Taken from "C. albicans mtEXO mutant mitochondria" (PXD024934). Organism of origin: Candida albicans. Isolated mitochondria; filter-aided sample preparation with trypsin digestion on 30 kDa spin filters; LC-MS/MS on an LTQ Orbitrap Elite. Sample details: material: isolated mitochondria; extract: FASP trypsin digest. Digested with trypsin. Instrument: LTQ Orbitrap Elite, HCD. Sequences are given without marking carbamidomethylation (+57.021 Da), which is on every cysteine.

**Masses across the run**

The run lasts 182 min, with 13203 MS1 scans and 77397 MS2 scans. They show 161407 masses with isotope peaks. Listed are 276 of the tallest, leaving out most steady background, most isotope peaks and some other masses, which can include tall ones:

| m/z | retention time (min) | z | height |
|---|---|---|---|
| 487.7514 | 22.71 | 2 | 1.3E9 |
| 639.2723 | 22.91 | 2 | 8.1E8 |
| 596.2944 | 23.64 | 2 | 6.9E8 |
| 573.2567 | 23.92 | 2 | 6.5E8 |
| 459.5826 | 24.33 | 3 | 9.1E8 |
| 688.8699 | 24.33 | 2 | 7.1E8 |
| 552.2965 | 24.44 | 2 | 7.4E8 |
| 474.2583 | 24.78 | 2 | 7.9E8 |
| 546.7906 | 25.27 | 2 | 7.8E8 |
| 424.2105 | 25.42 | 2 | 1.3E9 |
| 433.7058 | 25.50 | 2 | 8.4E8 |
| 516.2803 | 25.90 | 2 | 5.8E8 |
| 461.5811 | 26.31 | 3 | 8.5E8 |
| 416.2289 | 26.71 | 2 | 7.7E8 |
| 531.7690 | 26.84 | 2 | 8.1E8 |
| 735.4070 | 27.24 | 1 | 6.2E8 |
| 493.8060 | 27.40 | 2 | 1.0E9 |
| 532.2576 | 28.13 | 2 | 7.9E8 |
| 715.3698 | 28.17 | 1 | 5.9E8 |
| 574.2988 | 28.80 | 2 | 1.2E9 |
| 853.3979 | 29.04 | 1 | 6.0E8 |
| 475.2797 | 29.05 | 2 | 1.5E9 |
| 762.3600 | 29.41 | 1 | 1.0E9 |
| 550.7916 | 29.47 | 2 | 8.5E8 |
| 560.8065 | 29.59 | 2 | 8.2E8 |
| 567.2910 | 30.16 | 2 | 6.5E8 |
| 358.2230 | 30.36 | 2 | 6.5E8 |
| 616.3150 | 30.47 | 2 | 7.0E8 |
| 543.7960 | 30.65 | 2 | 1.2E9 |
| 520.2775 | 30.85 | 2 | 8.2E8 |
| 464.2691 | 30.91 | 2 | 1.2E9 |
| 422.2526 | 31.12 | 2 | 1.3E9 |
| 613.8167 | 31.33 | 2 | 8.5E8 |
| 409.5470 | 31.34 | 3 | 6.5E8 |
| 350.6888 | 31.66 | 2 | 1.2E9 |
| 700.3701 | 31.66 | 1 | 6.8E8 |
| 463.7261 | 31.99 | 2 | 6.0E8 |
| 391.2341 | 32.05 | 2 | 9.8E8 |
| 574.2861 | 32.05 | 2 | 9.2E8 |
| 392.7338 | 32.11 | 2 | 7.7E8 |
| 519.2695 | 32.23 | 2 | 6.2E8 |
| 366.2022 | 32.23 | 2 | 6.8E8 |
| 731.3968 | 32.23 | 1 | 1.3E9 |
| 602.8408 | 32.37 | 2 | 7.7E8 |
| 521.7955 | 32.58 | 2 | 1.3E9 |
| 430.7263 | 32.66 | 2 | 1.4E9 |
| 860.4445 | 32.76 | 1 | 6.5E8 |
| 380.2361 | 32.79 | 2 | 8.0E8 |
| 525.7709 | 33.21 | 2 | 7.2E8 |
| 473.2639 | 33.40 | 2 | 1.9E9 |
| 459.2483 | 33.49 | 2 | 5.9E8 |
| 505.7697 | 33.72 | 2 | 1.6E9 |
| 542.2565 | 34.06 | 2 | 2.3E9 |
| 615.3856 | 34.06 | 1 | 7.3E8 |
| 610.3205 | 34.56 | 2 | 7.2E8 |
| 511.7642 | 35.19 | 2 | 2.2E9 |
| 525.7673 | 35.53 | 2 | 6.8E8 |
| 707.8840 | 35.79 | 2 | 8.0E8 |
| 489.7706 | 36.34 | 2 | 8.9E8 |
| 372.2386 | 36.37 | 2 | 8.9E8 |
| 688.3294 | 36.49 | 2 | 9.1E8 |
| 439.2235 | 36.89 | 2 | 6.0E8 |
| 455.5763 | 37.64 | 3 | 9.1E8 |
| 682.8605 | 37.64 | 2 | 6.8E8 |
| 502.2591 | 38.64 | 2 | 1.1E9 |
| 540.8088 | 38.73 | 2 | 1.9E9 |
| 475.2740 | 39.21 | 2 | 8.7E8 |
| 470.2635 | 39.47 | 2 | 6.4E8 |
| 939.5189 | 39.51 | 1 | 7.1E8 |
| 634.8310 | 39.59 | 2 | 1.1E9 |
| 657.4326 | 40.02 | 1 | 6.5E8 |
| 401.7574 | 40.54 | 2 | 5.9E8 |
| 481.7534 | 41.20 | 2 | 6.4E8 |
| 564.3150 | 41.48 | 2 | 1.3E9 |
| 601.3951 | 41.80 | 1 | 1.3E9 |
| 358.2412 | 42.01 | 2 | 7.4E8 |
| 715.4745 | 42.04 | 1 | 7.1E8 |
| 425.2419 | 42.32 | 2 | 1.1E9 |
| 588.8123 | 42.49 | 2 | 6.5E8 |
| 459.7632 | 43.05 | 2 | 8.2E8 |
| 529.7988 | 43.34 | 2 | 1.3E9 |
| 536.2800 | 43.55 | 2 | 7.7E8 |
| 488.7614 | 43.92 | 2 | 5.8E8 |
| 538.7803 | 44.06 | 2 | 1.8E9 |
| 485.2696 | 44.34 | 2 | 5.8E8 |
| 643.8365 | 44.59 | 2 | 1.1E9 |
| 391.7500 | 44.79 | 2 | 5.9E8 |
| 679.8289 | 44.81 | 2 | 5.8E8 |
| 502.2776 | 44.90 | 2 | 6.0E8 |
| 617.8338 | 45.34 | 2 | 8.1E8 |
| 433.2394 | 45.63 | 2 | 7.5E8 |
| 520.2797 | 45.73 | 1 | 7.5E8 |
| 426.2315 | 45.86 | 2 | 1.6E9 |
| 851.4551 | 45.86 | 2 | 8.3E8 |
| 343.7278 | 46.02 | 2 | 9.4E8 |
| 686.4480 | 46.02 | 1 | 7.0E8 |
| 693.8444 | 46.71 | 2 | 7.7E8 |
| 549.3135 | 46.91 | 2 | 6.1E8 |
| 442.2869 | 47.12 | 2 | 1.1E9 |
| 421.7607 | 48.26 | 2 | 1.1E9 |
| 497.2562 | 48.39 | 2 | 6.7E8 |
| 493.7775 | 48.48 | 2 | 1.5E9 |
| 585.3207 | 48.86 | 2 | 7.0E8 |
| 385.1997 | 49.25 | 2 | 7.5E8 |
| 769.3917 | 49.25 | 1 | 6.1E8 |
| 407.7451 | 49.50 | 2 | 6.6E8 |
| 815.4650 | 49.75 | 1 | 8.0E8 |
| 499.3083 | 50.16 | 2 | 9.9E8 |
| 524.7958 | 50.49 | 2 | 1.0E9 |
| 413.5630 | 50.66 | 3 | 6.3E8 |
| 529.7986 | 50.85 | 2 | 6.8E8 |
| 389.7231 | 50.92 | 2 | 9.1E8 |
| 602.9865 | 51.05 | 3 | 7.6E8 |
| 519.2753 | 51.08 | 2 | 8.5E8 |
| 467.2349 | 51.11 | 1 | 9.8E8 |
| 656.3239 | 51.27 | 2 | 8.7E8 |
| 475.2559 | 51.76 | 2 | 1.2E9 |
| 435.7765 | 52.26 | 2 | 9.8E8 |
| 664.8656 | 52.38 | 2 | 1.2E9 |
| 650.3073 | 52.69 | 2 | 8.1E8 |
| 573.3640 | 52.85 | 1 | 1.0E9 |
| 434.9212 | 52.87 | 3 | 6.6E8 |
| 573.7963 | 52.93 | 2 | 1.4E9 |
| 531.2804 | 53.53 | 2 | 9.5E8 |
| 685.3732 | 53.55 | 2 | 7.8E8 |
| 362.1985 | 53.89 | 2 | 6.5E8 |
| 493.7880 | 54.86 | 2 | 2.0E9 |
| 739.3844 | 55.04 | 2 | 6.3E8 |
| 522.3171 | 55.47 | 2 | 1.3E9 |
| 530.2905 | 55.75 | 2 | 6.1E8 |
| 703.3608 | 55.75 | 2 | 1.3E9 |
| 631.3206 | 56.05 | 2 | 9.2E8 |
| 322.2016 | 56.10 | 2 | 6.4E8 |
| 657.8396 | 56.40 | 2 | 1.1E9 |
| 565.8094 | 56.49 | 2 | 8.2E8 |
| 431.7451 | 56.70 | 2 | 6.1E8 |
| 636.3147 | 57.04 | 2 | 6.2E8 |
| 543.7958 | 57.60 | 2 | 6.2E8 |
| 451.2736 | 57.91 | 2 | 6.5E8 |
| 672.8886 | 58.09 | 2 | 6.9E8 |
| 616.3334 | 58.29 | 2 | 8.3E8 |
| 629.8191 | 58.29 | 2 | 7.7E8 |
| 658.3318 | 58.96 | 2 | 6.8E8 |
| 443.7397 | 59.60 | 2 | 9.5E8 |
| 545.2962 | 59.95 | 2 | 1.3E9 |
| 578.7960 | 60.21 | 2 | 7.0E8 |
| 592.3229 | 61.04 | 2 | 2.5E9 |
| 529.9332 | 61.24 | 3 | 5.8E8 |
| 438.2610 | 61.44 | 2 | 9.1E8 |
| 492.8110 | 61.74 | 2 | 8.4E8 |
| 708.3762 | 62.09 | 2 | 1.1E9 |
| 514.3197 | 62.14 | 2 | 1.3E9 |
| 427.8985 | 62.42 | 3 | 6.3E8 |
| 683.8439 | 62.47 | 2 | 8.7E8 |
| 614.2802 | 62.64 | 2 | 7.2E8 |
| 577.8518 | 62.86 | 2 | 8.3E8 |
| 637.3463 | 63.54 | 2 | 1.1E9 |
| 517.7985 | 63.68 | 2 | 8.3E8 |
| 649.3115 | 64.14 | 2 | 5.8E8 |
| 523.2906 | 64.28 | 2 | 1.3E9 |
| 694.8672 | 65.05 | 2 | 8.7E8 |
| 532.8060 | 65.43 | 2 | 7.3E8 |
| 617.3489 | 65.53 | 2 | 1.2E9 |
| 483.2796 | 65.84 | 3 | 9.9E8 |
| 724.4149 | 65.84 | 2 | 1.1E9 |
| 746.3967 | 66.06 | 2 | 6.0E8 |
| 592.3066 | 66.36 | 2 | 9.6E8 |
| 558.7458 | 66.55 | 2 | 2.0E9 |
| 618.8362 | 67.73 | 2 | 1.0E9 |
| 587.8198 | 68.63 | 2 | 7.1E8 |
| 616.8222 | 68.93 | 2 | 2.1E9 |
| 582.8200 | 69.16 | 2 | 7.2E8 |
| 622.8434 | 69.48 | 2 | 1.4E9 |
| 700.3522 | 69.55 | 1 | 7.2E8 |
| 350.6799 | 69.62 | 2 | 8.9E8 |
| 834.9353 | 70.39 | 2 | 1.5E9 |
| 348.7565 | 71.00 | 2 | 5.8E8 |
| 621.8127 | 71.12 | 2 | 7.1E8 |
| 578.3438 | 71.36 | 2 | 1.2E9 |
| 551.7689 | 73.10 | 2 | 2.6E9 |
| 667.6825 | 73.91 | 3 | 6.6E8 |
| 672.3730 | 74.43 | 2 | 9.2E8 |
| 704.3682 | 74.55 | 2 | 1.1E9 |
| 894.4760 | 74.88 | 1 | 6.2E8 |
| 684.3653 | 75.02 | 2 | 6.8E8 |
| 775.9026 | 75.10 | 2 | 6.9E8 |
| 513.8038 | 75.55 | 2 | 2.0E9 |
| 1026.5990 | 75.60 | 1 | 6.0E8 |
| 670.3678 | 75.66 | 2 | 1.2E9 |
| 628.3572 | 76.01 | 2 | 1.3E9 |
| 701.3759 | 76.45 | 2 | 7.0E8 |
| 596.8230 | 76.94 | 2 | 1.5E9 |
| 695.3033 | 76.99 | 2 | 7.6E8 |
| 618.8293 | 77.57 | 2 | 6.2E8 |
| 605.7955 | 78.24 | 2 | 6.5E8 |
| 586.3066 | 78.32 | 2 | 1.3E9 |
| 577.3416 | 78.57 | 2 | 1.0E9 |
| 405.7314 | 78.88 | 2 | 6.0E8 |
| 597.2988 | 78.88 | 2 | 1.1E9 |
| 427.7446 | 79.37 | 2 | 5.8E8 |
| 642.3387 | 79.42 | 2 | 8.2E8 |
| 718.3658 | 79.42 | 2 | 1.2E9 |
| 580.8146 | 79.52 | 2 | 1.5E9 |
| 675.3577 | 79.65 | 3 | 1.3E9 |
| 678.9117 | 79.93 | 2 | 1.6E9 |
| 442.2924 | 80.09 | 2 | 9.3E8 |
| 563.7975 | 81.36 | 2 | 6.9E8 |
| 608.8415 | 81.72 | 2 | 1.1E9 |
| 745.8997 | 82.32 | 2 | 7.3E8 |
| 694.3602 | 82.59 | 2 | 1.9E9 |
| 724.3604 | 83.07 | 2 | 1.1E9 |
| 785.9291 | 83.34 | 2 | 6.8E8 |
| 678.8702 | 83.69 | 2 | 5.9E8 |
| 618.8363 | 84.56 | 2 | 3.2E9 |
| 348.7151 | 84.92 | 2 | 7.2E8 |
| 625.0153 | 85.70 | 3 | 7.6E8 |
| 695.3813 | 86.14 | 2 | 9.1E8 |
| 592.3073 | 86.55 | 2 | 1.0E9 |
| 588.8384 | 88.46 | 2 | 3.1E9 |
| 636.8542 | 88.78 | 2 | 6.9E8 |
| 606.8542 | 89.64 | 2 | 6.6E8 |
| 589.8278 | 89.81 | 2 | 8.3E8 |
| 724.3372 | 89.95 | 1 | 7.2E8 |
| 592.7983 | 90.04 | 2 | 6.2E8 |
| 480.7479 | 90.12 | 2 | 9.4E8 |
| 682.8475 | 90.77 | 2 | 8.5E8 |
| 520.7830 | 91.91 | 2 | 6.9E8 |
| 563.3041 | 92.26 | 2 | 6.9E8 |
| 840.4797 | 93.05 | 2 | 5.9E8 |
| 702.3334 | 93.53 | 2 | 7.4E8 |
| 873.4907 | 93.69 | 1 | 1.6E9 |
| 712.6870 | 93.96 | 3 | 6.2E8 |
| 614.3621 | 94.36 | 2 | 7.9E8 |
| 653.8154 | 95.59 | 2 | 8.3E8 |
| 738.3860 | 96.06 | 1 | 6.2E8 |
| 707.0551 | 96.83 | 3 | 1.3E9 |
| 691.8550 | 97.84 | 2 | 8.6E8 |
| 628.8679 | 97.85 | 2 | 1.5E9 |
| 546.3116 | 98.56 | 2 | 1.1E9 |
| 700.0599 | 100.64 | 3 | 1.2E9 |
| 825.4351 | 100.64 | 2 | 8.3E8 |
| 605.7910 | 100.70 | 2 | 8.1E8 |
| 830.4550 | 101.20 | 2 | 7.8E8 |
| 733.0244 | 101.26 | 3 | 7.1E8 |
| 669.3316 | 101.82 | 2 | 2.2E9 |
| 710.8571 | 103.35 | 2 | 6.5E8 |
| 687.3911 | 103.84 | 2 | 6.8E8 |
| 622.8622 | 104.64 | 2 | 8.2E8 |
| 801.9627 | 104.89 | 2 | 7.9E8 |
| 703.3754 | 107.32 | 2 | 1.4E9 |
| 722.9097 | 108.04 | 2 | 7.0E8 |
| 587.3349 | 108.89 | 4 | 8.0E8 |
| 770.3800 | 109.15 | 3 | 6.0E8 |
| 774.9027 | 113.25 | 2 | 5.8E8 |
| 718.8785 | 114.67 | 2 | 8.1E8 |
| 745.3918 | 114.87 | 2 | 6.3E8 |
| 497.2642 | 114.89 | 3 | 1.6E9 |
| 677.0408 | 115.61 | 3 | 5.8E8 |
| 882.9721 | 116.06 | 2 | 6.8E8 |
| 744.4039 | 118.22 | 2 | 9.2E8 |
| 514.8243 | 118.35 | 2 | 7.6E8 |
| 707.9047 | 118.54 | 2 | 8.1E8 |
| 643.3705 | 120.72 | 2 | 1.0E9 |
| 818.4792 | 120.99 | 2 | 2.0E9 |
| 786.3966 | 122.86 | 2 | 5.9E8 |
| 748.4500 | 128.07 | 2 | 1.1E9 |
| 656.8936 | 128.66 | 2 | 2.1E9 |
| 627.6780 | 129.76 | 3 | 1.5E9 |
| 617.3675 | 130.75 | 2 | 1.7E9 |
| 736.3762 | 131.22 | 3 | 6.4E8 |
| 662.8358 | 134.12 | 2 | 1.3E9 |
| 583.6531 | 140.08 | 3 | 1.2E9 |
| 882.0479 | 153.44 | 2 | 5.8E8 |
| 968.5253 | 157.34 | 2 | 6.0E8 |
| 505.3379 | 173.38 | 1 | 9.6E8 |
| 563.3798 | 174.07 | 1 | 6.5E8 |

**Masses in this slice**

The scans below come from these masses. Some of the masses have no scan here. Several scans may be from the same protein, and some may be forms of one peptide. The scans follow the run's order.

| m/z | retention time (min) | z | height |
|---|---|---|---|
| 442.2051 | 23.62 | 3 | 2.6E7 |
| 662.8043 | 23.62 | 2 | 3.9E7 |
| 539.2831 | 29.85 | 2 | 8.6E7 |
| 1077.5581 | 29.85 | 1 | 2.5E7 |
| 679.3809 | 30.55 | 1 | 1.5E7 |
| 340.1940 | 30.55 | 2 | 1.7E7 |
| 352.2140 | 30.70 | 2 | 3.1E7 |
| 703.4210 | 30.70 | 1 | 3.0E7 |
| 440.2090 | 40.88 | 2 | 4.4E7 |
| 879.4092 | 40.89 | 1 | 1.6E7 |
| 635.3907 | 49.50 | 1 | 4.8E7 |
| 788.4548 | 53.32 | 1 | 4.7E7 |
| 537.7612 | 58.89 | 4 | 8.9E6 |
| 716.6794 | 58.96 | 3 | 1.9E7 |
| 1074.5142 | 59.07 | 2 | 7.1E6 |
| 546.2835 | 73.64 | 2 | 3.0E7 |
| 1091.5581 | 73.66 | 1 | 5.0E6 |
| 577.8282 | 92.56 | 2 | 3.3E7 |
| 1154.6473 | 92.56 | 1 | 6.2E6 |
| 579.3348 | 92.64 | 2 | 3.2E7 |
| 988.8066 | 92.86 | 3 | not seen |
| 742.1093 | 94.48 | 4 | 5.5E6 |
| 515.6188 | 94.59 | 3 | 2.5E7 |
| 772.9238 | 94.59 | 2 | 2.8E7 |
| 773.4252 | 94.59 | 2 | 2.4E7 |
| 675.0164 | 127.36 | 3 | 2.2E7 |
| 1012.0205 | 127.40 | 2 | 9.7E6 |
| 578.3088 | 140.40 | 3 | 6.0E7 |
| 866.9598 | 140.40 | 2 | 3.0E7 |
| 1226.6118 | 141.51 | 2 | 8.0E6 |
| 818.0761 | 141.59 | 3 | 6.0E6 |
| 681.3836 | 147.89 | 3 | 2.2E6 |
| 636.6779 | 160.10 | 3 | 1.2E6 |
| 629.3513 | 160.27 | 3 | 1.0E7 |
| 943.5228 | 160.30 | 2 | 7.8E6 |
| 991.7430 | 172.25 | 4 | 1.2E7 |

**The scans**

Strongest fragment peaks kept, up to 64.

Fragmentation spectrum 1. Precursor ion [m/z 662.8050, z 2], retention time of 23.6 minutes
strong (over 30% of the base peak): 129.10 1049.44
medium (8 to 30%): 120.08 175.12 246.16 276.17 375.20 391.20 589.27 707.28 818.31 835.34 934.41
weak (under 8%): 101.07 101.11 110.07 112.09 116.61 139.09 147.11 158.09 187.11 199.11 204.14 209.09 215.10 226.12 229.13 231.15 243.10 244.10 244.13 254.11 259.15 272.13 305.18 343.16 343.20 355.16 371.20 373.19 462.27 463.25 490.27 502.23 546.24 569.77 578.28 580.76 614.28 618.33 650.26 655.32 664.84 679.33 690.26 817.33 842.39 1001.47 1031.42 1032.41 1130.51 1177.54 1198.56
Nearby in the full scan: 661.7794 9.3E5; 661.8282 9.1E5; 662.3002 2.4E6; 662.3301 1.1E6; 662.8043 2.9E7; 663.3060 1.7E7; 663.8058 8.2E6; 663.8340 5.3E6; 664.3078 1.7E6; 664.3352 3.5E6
Marked peaks:
175.12,y1
246.16,y2
375.20,y3
650.26,y5
707.28,y6
835.34,y7
934.41,y8
1049.44,y9
1177.54,y10
589.27,y10^2+
276.17,b2
391.20,b3
490.27,b4
618.33,b5
158.09,y1-NH3
229.13,y2-NH3
690.26,y6-NH3
817.33,y7-H2O
818.31,y7-NH3
1031.42,y9-H2O
1032.41,y9-NH3
580.76,y10-NH3^2+
259.15,b2-NH3
373.19,b3-H2O
462.27,a4
187.11,int(DV-CO)
215.10,int(DV)
244.13,int(KD)
343.16,int(DVQ)
343.20,int(KDV)
101.07,Q immonium
101.11,K immonium
112.09,R-NH3 immonium
120.08,F immonium
Assignment: FKDVQGCDEAR
Estimated probability: 0.99
Alternative assignments: none
Protein: I-AAA protease (YME1, A0A1D8PME0)

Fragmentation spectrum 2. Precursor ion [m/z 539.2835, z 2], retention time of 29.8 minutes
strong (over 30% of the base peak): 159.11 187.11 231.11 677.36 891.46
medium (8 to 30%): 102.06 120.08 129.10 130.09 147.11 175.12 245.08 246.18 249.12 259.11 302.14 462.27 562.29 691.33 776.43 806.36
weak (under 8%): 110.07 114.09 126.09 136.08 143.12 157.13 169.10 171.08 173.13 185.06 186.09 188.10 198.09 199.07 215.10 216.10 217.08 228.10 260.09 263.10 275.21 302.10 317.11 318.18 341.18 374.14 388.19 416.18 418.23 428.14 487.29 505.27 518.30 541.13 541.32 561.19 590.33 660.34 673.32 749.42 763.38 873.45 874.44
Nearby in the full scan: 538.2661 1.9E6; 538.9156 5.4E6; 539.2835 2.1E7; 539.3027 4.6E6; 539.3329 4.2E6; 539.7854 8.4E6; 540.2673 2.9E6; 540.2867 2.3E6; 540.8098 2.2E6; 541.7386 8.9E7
Marked peaks:
175.12,y1
462.27,y4
590.33,y5
677.36,y6
776.43,y7
891.46,y8
187.11,b2
302.14,b3
873.45,y8-H2O
874.44,y8-NH3
169.10,b2-H2O
159.11,a2
188.10,int(SQ-CO)
198.09,int(SQ-H2O)
215.10,int(VD)
216.10,int(SQ)
Assignment: SVDVSQSTVR
Estimated probability: 0.99
Alternative assignments: none
Protein: I-AAA protease (YME1, A0A1D8PME0)

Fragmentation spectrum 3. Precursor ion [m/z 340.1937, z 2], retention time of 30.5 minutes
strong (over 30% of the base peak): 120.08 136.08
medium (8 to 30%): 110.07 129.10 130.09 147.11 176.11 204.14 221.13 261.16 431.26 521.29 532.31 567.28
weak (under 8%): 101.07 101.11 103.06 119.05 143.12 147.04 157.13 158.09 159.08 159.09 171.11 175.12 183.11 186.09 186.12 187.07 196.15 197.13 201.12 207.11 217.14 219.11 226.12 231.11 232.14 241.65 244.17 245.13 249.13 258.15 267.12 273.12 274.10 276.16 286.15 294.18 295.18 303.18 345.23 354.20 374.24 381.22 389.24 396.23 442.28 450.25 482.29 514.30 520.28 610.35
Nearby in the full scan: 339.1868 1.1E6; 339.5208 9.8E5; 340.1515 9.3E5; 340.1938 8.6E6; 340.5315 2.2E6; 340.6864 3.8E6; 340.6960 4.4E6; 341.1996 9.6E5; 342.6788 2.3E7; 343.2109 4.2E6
Marked peaks:
147.11,y1
204.14,y2
261.16,y3
374.24,y4
431.26,y5
532.31,y6
249.13,b2
129.10,y1-H2O
130.09,y1-NH3
186.12,y2-H2O
514.30,y6-H2O
258.15,y6-NH3^2+
231.11,b2-H2O
221.13,a2
143.12,int(GL-CO)
159.08,int(TG)
171.11,int(GL)
101.11,K immonium
120.08,F immonium
Assignment: FTGLGGK
Estimated probability: 0.99
Alternative assignments: none
Protein: I-AAA protease (YME1, A0A1D8PME0)

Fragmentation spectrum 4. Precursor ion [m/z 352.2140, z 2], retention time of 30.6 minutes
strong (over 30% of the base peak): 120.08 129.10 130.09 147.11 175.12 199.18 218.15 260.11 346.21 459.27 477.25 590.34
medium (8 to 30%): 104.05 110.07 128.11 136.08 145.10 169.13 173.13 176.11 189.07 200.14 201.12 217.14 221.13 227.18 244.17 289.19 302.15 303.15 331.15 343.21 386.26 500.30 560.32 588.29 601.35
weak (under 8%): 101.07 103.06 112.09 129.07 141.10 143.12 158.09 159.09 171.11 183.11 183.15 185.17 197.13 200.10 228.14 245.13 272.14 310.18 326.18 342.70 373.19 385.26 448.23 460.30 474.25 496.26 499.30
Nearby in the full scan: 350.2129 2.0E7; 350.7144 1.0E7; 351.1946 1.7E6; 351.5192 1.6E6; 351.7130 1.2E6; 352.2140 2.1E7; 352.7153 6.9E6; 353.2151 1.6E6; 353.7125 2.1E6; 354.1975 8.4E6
Marked peaks:
147.11,y1
218.15,y2
289.19,y3
346.21,y4
477.25,y5
590.34,y6
227.18,b2
129.10,y1-H2O
130.09,y1-NH3
200.14,y2-H2O
201.12,y2-NH3
199.18,a2
343.21,precursor-H2O^2+
200.10,int(GAA)
260.11,int(MGA)
302.15,int(LMG)
331.15,int(MGAA)
373.19,int(LMGA)
104.05,M immonium
Assignment: ILMGAAK
Estimated probability: 0.99
Alternative assignments: none
Protein: I-AAA protease (YME1, A0A1D8PME0)

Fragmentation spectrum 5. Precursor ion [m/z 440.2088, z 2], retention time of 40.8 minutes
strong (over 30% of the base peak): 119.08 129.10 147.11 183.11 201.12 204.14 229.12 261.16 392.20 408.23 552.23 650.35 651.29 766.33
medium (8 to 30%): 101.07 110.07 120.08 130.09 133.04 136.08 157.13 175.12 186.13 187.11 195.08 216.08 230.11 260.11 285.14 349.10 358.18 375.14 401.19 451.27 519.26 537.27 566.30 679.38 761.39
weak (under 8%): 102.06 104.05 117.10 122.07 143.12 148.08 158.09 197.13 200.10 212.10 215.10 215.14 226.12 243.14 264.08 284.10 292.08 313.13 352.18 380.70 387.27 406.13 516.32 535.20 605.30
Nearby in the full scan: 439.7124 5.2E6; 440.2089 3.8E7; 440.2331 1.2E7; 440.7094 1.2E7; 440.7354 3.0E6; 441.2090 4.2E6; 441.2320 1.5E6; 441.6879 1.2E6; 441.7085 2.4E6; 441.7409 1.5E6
Marked peaks:
147.11,y1
204.14,y2
261.16,y3
392.20,y4
552.23,y5
766.33,y7
229.12,b2
129.10,y1-H2O
130.09,y1-NH3
186.13,y2-H2O
187.11,y2-NH3
535.20,y5-NH3
201.12,a2
215.10,int(DV)
260.11,int(VC)
264.08,int(CM-CO)
292.08,int(CM)
349.10,int(CMG)
375.14,int(DVC)
406.13,int(CMGG)
104.05,M immonium
133.04,C(cam) immonium
Assignment: LDVCMGGK
Estimated probability: 0.99
Alternative assignments: none
Protein: I-AAA protease (YME1, A0A1D8PME0)

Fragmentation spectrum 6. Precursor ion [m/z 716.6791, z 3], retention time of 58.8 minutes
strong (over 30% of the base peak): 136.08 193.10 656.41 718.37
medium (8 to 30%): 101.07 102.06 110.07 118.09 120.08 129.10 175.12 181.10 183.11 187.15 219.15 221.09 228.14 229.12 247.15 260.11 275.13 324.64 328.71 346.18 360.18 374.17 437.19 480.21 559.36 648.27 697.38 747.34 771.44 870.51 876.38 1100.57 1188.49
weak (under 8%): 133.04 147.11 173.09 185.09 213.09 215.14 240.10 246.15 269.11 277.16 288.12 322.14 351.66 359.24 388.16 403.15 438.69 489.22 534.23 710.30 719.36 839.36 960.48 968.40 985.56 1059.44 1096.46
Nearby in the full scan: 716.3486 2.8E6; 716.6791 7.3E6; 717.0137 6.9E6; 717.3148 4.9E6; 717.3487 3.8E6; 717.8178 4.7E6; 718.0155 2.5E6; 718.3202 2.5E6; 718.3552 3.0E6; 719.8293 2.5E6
Marked peaks:
175.12,y1
359.24,y3
559.36,y5
656.41,y6
328.71,y6^2+
771.44,y7
870.51,y8
1100.57,y10
275.13,b2
534.23,b4
648.27,b5
324.64,b5^2+
747.34,b6
374.17,b6^2+
876.38,b7
438.69,b7^2+
489.22,b8^2+
388.16,b3-H2O
480.21,b8-H2O^2+
288.12,int(TAD)
403.15,int(TADD)
101.07,Q immonium
102.06,E immonium
110.07,H immonium
Assignment: HHMQNVETADDVDPSIIAR
Estimated probability: 0.99
Alternative assignments: none
Protein: I-AAA protease (YME1, A0A1D8PME0)

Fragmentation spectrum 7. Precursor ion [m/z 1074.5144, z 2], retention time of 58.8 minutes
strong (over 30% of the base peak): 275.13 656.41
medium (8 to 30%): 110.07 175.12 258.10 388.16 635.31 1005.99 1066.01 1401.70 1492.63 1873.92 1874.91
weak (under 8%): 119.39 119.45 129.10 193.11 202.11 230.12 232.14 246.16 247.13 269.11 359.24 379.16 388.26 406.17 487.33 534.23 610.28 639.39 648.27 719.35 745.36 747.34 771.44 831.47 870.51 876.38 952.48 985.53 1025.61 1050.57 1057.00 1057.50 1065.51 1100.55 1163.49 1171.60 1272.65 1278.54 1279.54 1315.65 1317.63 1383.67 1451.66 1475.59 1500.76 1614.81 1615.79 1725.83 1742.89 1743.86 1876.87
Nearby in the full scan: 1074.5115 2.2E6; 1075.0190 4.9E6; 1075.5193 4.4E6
The same neutral mass as scan 6, in a different charge state and at about the same time. The peaks in common include that scan's b6, b7, y1, y3, y6, y7, y8 and y10.
Marked peaks:
175.12,y1
246.16,y2
359.24,y3
656.41,y6
771.44,y7
870.51,y8
985.53,y9
1100.55,y10
1171.60,y11
1272.65,y12
1401.70,y13
1500.76,y14
1614.81,y15
1873.92,y17
1005.99,y18^2+
275.13,b2
406.17,b3
534.23,b4
648.27,b5
747.34,b6
876.38,b7
1163.49,b10
1278.54,b11
1492.63,b13
639.39,y6-NH3
1383.67,y13-H2O
1725.83,y16-NH3
388.16,b3-H2O
1475.59,b13-NH3
247.13,a2
719.35,a6
1065.51,precursor-H2O^2+
1066.01,precursor-NH3^2+
269.11,int(HM)
110.07,H immonium
1279.54,b11 13C
1874.91,y17 13C
Assignment: HHMQNVETADDVDPSIIAR
Estimated probability: 0.99
Alternative assignments: none
Protein: I-AAA protease (YME1, A0A1D8PME0)

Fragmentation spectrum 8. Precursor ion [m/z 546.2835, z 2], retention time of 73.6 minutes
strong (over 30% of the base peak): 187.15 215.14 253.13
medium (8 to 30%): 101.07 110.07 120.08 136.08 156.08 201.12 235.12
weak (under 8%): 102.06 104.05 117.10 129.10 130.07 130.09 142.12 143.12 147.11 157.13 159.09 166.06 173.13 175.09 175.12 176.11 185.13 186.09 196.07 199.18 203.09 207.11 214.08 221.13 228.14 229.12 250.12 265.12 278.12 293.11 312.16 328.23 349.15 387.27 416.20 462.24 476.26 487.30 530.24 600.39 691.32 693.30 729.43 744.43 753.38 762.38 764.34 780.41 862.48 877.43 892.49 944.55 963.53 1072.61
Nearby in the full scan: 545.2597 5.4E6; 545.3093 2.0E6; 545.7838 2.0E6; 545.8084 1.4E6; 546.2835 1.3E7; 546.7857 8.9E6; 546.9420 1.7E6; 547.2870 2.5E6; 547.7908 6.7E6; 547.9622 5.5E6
Marked peaks:
156.08,y1
253.13,y2
416.20,y3
530.24,y4
693.30,y5
764.34,y6
877.43,y7
215.14,b2
328.23,b3
235.12,y2-H2O
187.15,a2
157.13,int(LA-CO)
185.13,int(LA)
250.12,int(YN-CO)
278.12,int(YN)
349.15,int(AYN)
462.24,int(LAYN)
110.07,H immonium
136.08,Y immonium
Assignment: TLLAYNYPH
Estimated probability: 0.99
Alternative assignments: none
Protein: I-AAA protease (YME1, A0A1D8PME0)

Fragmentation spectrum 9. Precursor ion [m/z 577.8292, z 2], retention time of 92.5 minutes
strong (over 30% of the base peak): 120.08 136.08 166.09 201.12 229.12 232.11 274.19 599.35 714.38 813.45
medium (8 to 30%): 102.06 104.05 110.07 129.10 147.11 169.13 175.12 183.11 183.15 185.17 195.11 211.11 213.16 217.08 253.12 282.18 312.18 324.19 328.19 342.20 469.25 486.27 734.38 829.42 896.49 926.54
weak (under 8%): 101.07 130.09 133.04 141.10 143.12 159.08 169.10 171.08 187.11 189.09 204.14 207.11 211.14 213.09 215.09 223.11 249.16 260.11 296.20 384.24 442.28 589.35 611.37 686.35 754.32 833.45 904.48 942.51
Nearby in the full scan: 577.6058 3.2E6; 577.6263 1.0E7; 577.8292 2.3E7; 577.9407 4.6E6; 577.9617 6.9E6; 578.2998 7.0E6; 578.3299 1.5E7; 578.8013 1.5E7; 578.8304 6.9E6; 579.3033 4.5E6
Marked peaks:
175.12,y1
274.19,y2
486.27,y4
599.35,y5
714.38,y6
813.45,y7
926.54,y8
229.12,b2
342.20,b3
469.25,y4-NH3
211.11,b2-H2O
324.19,b3-H2O
102.06,a1
201.12,a2
183.15,int(LP-CO)
185.17,int(VI-CO)
211.14,int(LP)
213.09,int(PD)
213.16,int(VI)
328.19,int(IVD)
Assignment: EVIVDLPDVR
Estimated probability: 0.99
Alternative assignments: none
Protein: I-AAA protease (YME1, A0A1D8PME0)

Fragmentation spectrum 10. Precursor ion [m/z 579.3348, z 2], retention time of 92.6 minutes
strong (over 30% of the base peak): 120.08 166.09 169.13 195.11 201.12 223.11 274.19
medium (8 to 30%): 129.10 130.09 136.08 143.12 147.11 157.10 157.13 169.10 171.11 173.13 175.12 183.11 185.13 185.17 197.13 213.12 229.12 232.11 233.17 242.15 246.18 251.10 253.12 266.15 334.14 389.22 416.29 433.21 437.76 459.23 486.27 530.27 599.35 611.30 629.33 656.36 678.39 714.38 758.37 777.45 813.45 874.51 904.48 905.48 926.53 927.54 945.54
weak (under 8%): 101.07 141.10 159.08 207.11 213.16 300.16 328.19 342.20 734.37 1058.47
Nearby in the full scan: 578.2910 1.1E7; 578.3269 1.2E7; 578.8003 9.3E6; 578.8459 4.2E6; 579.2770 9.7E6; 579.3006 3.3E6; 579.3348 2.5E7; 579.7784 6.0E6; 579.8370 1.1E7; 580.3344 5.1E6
Marked peaks:
175.12,y1
274.19,y2
389.22,y3
486.27,y4
599.35,y5
714.38,y6
813.45,y7
926.53,y8
229.12,b2
342.20,b3
201.12,a2
927.54,y8 13C
Assignment: EVIVDLPDVR isolated at M+3
Estimated probability: 0.99
Alternative assignments: none
Protein: I-AAA protease (YME1, A0A1D8PME0)

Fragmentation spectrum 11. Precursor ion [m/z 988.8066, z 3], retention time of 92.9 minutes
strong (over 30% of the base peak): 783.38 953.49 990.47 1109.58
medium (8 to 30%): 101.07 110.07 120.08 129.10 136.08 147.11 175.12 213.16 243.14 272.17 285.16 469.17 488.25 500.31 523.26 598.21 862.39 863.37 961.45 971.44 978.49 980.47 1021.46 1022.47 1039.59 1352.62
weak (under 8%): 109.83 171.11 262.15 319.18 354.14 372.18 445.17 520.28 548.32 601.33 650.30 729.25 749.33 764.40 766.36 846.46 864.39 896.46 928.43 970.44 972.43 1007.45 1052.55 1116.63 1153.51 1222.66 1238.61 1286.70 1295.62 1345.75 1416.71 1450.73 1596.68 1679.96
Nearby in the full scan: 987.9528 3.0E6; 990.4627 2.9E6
Marked peaks:
175.12,y1
262.15,y2
319.18,y3
523.26,y5
783.38,y7
896.46,y8
953.49,y9
1052.55,y10
1109.58,y11
1222.66,y12
1450.73,y15
650.30,b5
1007.45,b8
928.43,b16^2+
766.36,y7-NH3
862.39,b7-NH3
1153.51,b9-NH3
749.33,b12-NH3^2+
863.37,b15-NH3^2+
101.07,a1
171.11,int(IG)
285.16,int(GNI)
110.07,H immonium
120.08,F immonium
136.08,Y immonium
Assignment: QQQQHQTQYQTN[Deamidated]GGNIGVGLPYGFGSR
Estimated probability: 0.75
Alternative assignments: anything else (prob. 0.25)
Protein: I-AAA protease (YME1, A0A1D8PME0), if the peptide is right

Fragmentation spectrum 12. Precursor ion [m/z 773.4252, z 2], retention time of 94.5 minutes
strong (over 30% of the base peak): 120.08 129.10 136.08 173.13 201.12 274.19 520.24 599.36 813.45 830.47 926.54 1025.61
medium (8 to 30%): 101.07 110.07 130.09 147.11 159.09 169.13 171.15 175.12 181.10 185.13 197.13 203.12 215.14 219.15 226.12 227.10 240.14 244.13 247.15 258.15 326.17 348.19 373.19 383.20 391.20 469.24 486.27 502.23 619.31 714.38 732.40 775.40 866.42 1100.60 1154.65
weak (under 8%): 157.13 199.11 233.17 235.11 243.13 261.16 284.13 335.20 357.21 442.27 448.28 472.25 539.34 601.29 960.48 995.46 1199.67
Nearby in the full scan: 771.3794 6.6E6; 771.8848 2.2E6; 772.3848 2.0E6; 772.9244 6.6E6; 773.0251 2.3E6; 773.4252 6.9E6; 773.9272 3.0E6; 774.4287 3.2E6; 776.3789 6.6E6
Marked peaks:
175.12,y1
274.19,y2
486.27,y4
599.36,y5
714.38,y6
813.45,y7
926.54,y8
1025.61,y9
1154.65,y10
391.20,b3
520.24,b4
619.31,b5
732.40,b6
469.24,y4-NH3
373.19,b3-H2O
502.23,b4-H2O
235.11,a2
240.14,int(KE-H2O)
244.13,int(DK)
258.15,int(KE)
326.17,int(DLP)
357.21,int(KEV)
120.08,F immonium
Assignment: FDKEVIVDLPDVR isolated at M+1
Estimated probability: 0.99
Alternative assignments: none
Protein: I-AAA protease (YME1, A0A1D8PME0)

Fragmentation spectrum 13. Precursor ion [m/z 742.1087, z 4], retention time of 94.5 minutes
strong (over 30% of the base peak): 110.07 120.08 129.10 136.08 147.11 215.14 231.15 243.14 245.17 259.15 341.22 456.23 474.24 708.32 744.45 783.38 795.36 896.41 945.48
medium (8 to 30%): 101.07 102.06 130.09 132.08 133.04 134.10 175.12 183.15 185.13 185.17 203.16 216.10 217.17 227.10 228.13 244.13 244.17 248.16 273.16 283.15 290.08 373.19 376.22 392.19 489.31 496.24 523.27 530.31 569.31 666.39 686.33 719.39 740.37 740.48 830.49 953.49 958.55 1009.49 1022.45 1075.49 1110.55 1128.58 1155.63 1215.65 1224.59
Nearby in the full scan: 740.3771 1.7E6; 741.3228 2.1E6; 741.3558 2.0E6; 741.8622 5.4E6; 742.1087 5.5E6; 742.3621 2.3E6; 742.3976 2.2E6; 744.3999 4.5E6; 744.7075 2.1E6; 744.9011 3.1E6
Marked peaks:
175.12,y1
523.27,y5
686.33,y6
783.38,y7
392.19,y7^2+
953.49,y9
101.07,a1
110.07,H immonium
120.08,F immonium
136.08,Y immonium
Assignment: QQQQHQTQYQTN[Deamidated]GGNIGVGLPYGFGSR isolated at M+1
Estimated probability: 0.35
Alternative assignments: QQQQHQTQYQTNGGN[Deamidated]IGVGLPYGFGSR isolated at M+1 (prob. 0.10); anything else (prob. 0.55)
Protein: I-AAA protease (YME1, A0A1D8PME0), if the peptide is right

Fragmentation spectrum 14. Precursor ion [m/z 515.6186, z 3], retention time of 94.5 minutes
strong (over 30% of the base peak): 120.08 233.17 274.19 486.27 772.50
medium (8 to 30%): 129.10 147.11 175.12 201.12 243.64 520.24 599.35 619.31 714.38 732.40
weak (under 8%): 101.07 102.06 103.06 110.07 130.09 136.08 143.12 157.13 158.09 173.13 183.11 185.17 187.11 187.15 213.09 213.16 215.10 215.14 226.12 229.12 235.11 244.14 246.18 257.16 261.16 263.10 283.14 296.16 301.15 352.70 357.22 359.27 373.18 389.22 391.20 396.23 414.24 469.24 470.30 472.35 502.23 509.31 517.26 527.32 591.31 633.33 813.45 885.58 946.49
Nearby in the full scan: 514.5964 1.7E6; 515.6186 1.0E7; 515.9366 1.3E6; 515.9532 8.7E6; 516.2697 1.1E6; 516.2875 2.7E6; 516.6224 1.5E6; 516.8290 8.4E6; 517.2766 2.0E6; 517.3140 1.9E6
Relative to scan 9, this peptide measures about 390.19 Da heavier. The peaks in common include scan 9's y1, y2, y4, y5, y6 and y7. Moved by the same mass: scan 9's b2 to 619.31 (b5 here), b3 to 732.40 (b6 here).
Marked peaks:
175.12,y1
274.19,y2
389.22,y3
486.27,y4
243.64,y4^2+
599.35,y5
714.38,y6
813.45,y7
263.10,b2
391.20,b3
520.24,b4
619.31,b5
732.40,b6
946.49,b8
158.09,y1-NH3
257.16,y2-NH3
469.24,y4-NH3
502.23,b4-H2O
301.15,b5-H2O^2+
235.11,a2
591.31,a5
185.17,int(VI-CO)
187.11,int(VD-CO)
201.12,int(EV-CO)
213.09,int(PD)
213.16,int(VI)
215.10,int(VD)
229.12,int(EV)
357.22,int(KEV)
470.30,int(KEVI)
102.06,E immonium
120.08,F immonium
Assignment: FDKEVIVDLPDVR
Estimated probability: 0.99
Alternative assignments: none
Protein: I-AAA protease (YME1, A0A1D8PME0)

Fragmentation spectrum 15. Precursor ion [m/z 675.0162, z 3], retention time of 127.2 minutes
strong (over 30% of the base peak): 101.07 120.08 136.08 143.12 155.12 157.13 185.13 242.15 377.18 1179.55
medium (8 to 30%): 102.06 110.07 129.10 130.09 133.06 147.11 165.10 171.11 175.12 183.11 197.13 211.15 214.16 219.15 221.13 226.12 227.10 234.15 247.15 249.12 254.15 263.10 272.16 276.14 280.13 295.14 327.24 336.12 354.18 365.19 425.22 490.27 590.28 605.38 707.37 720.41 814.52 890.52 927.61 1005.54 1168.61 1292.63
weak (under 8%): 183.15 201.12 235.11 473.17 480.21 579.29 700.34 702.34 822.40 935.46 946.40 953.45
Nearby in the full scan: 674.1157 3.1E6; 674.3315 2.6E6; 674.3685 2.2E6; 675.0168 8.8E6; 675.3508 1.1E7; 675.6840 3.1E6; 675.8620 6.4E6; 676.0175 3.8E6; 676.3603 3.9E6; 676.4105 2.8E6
Marked peaks:
147.11,y1
234.15,y2
365.19,y3
480.21,y4
579.29,y5
707.37,y6
953.45,y8
1179.55,y10
590.28,y10^2+
1292.63,y11
185.13,b2
242.15,b3
129.10,y1-H2O
130.09,y1-NH3
702.34,y12-NH3^2+
157.13,a2
214.16,a3
254.15,int(GIT-H2O)
272.16,int(GIT)
377.18,int(TFQ)
473.17,int(PEMD)
490.27,int(ITFQ)
700.34,int(PEMDKV)
101.07,Q immonium
102.06,E immonium
120.08,F immonium
Assignment: ALGITFQLPEMDKVDMSK
Estimated probability: 0.99
Alternative assignments: none
Protein: I-AAA protease (YME1, A0A1D8PME0)

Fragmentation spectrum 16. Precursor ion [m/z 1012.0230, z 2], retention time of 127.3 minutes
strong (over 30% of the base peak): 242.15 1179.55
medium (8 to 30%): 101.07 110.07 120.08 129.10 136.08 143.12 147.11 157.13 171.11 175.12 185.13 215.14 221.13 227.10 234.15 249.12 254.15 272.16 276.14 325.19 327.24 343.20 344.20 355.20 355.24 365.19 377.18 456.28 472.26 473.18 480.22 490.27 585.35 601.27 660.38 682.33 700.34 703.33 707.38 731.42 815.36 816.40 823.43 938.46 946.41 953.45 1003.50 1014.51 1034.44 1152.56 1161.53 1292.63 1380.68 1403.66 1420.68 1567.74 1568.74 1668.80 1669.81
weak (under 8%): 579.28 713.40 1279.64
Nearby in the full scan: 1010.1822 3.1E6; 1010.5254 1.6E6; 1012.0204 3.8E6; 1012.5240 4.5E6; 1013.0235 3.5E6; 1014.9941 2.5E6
The same neutral mass as scan 15, at another charge and at about the same time. Recurring here: scan 15's y2, y3, y4, y5, y6, y8, y10 and y11.
Marked peaks:
147.11,y1
234.15,y2
365.19,y3
480.22,y4
579.28,y5
707.38,y6
953.45,y8
1179.55,y10
1292.63,y11
1420.68,y12
1567.74,y13
1668.80,y14
185.13,b2
242.15,b3
355.24,b4
456.28,b5
731.42,b7
129.10,y1-H2O
1161.53,y10-H2O
1403.66,y12-NH3
585.35,b6-H2O
713.40,b7-H2O
157.13,a2
327.24,a4
1003.50,precursor-NH3^2+
143.12,int(LG-CO)
171.11,int(LG)
215.14,int(IT)
221.13,int(TF-CO)
227.10,int(PE)
249.12,int(TF)
254.15,int(GIT-H2O)
272.16,int(GIT)
276.14,int(FQ)
343.20,int(DKV)
377.18,int(TFQ)
473.18,int(PEMD)
490.27,int(ITFQ)
601.27,int(PEMDK)
700.34,int(PEMDKV)
101.07,Q immonium
120.08,F immonium
1568.74,y13 13C
1669.81,y14 13C
Assignment: ALGITFQLPEMDKVDMSK
Estimated probability: 0.99
Alternative assignments: none
Protein: I-AAA protease (YME1, A0A1D8PME0)

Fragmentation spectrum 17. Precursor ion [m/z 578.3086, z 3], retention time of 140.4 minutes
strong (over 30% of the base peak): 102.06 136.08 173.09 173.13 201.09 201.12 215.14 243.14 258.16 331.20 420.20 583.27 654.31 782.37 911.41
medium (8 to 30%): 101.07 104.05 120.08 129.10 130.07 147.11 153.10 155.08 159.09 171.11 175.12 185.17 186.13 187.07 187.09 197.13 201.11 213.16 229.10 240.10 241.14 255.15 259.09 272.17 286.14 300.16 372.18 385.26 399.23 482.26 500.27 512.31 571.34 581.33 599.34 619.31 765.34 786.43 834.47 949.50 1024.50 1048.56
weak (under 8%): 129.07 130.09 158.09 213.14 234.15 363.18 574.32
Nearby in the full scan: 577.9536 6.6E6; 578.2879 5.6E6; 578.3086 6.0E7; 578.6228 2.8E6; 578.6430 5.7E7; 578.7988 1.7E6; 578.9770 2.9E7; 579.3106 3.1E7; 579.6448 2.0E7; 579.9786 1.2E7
Marked peaks:
147.11,y1
234.15,y2
331.20,y3
574.32,y5
834.47,y7
949.50,y8
581.33,y10^2+
201.09,b2
129.10,y1-H2O
130.09,y1-NH3
173.09,a2
102.06,E immonium
120.08,F immonium
Assignment: AELEEIVDFLKDPSK
Estimated probability: 0.99
Alternative assignments: none
Protein: I-AAA protease (YME1, A0A1D8PME0)

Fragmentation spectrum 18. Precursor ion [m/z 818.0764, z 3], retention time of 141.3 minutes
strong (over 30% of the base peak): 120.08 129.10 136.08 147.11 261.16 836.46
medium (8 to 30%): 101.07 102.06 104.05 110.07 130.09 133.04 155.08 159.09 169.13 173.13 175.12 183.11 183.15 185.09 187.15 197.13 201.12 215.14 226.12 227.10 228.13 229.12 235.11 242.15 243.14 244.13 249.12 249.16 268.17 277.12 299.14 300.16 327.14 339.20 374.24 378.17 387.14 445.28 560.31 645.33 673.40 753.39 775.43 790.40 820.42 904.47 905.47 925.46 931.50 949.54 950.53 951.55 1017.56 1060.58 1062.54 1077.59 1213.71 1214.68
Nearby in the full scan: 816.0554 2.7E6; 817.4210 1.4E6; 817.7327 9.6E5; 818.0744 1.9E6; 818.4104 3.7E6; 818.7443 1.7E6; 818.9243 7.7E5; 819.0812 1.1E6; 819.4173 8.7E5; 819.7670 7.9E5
Marked peaks:
147.11,y1
261.16,y2
374.24,y3
445.28,y4
560.31,y5
673.40,y6
836.46,y7
949.54,y8
277.12,b2
378.17,b3
645.33,b6
129.10,y1-H2O
130.09,y1-NH3
244.13,y2-NH3
1060.58,y9-NH3
249.12,a2
155.08,int(PG)
185.09,int(SP)
201.12,int(ID-CO)
227.10,int(PE)
228.13,int(VQ)
229.12,int(ID)
242.15,int(QL)
268.17,int(PGI)
300.16,int(IDA)
339.20,int(PGIA)
387.14,int(PEC)
101.07,Q immonium
102.06,E immonium
120.08,F immonium
133.04,C(cam) immonium
136.08,Y immonium
Assignment: FETPGIASSPECVQLYIDALNK
Estimated probability: 0.99
Alternative assignments: none
Protein: I-AAA protease (YME1, A0A1D8PME0)

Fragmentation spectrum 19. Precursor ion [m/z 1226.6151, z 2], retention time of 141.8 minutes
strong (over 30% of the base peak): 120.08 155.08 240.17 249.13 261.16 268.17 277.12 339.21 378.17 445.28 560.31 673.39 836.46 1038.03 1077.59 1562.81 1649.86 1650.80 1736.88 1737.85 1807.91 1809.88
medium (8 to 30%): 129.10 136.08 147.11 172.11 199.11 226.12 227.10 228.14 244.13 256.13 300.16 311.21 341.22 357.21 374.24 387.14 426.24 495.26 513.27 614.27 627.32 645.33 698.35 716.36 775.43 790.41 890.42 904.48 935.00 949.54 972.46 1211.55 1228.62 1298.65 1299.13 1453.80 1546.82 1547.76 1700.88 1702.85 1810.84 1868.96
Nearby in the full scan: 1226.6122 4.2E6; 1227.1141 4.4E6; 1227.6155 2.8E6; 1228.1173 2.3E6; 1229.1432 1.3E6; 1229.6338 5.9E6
Same neutral mass as scan 18, at another charge and at about the same time. The peaks in common include that scan's y1, y2, y3, y4, y5, y6, y7 and y8.
Marked peaks:
147.11,y1
261.16,y2
374.24,y3
445.28,y4
560.31,y5
673.39,y6
836.46,y7
949.54,y8
1077.59,y9
1562.81,y13
1649.86,y14
1736.88,y15
1807.91,y16
1038.03,y19^2+
277.12,b2
378.17,b3
645.33,b6
716.36,b7
890.42,b9
129.10,y1-H2O
244.13,y2-NH3
357.21,y3-NH3
627.32,b6-H2O
698.35,b7-H2O
249.13,a2
155.08,int(PG)
199.11,int(TP)
227.10,int(PE)
228.14,int(VQ)
256.13,int(TPG)
268.17,int(PGI)
300.16,int(IDA)
339.21,int(PGIA)
341.22,int(VQL)
387.14,int(PEC)
426.24,int(PGIAS)
513.27,int(PGIASS)
120.08,F immonium
136.08,Y immonium
Assignment: FETPGIASSPECVQLYIDALNK
Estimated probability: 0.99
Alternative assignments: none
Protein: I-AAA protease (YME1, A0A1D8PME0)

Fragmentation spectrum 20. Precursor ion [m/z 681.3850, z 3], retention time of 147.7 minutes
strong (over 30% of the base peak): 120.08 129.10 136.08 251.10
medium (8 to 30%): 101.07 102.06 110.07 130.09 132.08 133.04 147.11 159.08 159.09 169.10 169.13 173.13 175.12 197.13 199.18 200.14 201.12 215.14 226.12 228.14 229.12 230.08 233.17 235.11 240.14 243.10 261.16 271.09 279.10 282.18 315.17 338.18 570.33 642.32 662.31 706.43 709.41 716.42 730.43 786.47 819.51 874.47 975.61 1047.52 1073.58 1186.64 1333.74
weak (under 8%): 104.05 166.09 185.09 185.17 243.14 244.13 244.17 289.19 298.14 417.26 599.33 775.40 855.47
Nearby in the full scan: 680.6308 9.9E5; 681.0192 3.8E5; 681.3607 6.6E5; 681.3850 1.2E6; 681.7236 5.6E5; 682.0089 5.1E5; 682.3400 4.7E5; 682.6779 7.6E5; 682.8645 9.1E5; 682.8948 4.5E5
Marked peaks:
175.12,y1
417.26,y4
716.42,y7
1073.58,y10
1186.64,y11
1333.74,y12
244.13,b2
315.17,b3
226.12,b2-H2O
298.14,b3-NH3
228.14,int(IGG)
240.14,int(APA)
282.18,int(PAI)
102.06,E immonium
120.08,F immonium
Assignment: DKAPAIIFIDELDAIGGKR
Estimated probability: 0.90
Alternative assignments: none
Protein: I-AAA protease (YME1, A0A1D8PME0)

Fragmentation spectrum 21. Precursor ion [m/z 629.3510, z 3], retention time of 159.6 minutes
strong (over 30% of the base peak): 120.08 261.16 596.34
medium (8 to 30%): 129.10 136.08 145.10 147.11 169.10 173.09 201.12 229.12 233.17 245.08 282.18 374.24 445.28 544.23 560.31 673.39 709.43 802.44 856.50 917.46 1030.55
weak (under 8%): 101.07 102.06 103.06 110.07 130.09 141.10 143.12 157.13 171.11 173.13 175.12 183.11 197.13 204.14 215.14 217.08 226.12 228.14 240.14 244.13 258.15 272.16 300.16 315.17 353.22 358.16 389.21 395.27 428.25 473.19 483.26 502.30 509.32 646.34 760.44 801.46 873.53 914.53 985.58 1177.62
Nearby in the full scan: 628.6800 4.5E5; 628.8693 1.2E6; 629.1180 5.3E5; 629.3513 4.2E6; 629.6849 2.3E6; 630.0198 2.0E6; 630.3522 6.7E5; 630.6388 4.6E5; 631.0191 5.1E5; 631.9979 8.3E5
Relative to scan 20, the neutral mass is about 156.10 Da lighter. The peaks in common include that scan's b2 and b3. Moved by the same mass: that scan's y4 to 261.16 (y3 here), y7 to 560.31 (y6 here), y10 to 917.46 (y9 here), y11 to 1030.55 (y10 here), y12 to 1177.62 (y11 here).
Marked peaks:
147.11,y1
204.14,y2
261.16,y3
374.24,y4
445.28,y5
560.31,y6
673.39,y7
802.44,y8
917.46,y9
1030.55,y10
1177.62,y11
244.13,b2
315.17,b3
483.26,b5
596.34,b6
709.43,b7
856.50,b8
129.10,y1-H2O
130.09,y1-NH3
428.25,y5-NH3
226.12,b2-H2O
141.10,int(AP-CO)
143.12,int(IG-CO)
169.10,int(AP)
171.11,int(IG)
201.12,int(ID-CO)
217.08,int(DE-CO)
228.14,int(IGG)
229.12,int(ID)
240.14,int(APA)
245.08,int(DE)
282.18,int(PAI)
300.16,int(LDA)
353.22,int(APAI)
358.16,int(IDE)
395.27,int(PAII)
473.19,int(DELD)
102.06,E immonium
120.08,F immonium
Assignment: DKAPAIIFIDELDAIGGK
Estimated probability: 0.99
Alternative assignments: none
Protein: I-AAA protease (YME1, A0A1D8PME0)

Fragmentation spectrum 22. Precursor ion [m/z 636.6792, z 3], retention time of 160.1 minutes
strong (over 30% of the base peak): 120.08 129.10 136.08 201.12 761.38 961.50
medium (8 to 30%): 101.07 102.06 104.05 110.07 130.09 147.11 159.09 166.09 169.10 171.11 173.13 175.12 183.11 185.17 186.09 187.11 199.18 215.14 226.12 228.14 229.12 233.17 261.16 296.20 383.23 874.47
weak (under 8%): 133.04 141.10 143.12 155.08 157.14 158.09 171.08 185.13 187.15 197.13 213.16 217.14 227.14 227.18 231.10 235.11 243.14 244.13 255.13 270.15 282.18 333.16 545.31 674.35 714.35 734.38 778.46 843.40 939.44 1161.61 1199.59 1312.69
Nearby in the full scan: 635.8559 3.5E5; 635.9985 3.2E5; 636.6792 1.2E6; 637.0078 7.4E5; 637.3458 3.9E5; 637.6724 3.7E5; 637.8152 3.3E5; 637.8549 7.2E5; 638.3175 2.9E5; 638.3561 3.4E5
Marked peaks:
147.11,y1
261.16,y3
939.44,y9
1199.59,y11
1312.69,y12
244.13,b2
129.10,y1-H2O
130.09,y1-NH3
187.11,y2-NH3
226.12,b2-H2O
228.14,int(IGG)
282.18,int(PAI)
102.06,E immonium
120.08,F immonium
Assignment: DKAPAIIFIDELDAIGGK with a sodium ion in place of a proton (+21.982 Da) (unlocalised)
Estimated probability: 0.40
Alternative assignments: anything else (prob. 0.60)
Protein: I-AAA protease (YME1, A0A1D8PME0), if the peptide is right

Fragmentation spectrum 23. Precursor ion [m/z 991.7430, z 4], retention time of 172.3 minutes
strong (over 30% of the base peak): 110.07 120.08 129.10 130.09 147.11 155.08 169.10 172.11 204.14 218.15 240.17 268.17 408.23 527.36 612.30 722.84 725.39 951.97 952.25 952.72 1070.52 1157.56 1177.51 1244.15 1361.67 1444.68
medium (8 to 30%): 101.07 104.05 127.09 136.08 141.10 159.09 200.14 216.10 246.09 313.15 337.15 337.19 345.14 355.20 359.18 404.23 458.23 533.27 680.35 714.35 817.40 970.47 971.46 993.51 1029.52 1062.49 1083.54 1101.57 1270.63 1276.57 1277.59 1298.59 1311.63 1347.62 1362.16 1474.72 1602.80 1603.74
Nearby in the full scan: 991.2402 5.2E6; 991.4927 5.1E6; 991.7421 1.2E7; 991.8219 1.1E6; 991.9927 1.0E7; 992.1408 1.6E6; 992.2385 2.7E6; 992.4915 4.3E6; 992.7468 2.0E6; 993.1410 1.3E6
Marked peaks:
147.11,y1
218.15,y2
404.23,y3
533.27,y4
680.35,y5
817.40,y6
1062.49,y8
1177.51,y9
1276.57,y10
1347.62,y11
1444.68,y12
722.84,y12^2+
1311.63,y24^2+
1474.72,y27^2+
313.15,b4
129.10,y1-H2O
130.09,y1-NH3
200.14,y2-H2O
408.23,b5-H2O
216.10,int(SGA)
268.17,int(PGL)
345.14,int(SGAE)
355.20,int(PGLS)
359.18,int(LMN)
101.07,Q immonium
104.05,M immonium
110.07,H immonium
120.08,F immonium
159.09,W immonium
Assignment: GTPGLSGAELMNLVNQAAVHASQLSAPAVDMNHFEWAK isolated at M+2
Estimated probability: 0.60
Alternative assignments: GTPGLSGAELMN[Deamidated]LVNQAAVHASQLSAPAVDMNHFEWAK isolated at M+1 (prob. 0.20); GTPGLSGAELMNLVN[Deamidated]QAAVHASQLSAPAVDMNHFEWAK isolated at M+1 (prob. 0.05); anything else (prob. 0.15)
The extra dalton could be deamidation or an isotope peak.
Protein: I-AAA protease (YME1, A0A1D8PME0)

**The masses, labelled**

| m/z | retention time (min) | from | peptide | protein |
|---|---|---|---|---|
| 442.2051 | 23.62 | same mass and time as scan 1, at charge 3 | FKDVQGCDEAR | YME1 |
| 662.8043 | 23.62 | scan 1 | FKDVQGCDEAR | YME1 |
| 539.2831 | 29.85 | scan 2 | SVDVSQSTVR | YME1 |
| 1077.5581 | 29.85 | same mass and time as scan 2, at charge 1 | SVDVSQSTVR | YME1 |
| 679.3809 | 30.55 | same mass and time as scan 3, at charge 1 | FTGLGGK | YME1 |
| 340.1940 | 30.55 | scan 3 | FTGLGGK | YME1 |
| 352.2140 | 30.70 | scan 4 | ILMGAAK | YME1 |
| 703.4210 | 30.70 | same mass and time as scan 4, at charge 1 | ILMGAAK | YME1 |
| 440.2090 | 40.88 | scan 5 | LDVCMGGK | YME1 |
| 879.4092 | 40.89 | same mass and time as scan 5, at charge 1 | LDVCMGGK | YME1 |
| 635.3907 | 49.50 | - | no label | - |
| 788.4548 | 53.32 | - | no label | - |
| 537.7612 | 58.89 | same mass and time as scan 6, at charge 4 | HHMQNVETADDVDPSIIAR | YME1 |
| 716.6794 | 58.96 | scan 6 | HHMQNVETADDVDPSIIAR | YME1 |
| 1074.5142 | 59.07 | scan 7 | HHMQNVETADDVDPSIIAR | YME1 |
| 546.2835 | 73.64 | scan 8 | TLLAYNYPH | YME1 |
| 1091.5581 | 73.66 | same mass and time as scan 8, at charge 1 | TLLAYNYPH | YME1 |
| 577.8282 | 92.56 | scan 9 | EVIVDLPDVR | YME1 |
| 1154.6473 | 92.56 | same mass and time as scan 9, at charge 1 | EVIVDLPDVR | YME1 |
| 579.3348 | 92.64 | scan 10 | EVIVDLPDVR isolated at M+3 | YME1 |
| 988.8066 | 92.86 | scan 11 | QQQQHQTQYQTN[Deamidated]GGNIGVGLPYGFGSR (uncertain) | YME1, if the peptide is right |
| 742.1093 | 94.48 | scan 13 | QQQQHQTQYQTN[Deamidated]GGNIGVGLPYGFGSR isolated at M+1 (only a guess) | YME1, if the peptide is right |
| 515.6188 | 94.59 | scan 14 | FDKEVIVDLPDVR | YME1 |
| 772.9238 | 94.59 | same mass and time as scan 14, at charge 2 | FDKEVIVDLPDVR | YME1 |
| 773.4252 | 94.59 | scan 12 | FDKEVIVDLPDVR isolated at M+1 | YME1 |
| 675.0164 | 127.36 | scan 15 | ALGITFQLPEMDKVDMSK | YME1 |
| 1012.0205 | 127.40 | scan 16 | ALGITFQLPEMDKVDMSK | YME1 |
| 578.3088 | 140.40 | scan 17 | AELEEIVDFLKDPSK | YME1 |
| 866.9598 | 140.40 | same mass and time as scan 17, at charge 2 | AELEEIVDFLKDPSK | YME1 |
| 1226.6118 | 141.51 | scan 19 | FETPGIASSPECVQLYIDALNK | YME1 |
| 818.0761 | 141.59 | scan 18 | FETPGIASSPECVQLYIDALNK | YME1 |
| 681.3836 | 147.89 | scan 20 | DKAPAIIFIDELDAIGGKR | YME1 |
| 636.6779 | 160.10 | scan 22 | DKAPAIIFIDELDAIGGK and a sodium ion in place of a proton (+21.982 Da), position not fixed by the fragments (only a guess) | YME1, if the peptide is right |
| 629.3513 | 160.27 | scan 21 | DKAPAIIFIDELDAIGGK | YME1 |
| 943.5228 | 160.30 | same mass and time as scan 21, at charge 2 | DKAPAIIFIDELDAIGGK | YME1 |
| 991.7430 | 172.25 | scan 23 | GTPGLSGAELMNLVNQAAVHASQLSAPAVDMNHFEWAK isolated at M+2 (uncertain) | YME1 |

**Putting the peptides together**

- Scans 1, 2, 3, 4, 5, 6, 7, 8, 9, 10, 12, 14, 15, 16, 17, 18, 19, 20, 21 and 23: 15 peptides of I-AAA protease (YME1, A0A1D8PME0). These scans cover residues 84-92, 98-119, 214-256, 315-333, 383-395, 403-459, 462-468, 512-529 and 536-543 of its 687 residues. Scans 11, 13 and 22 may belong here too.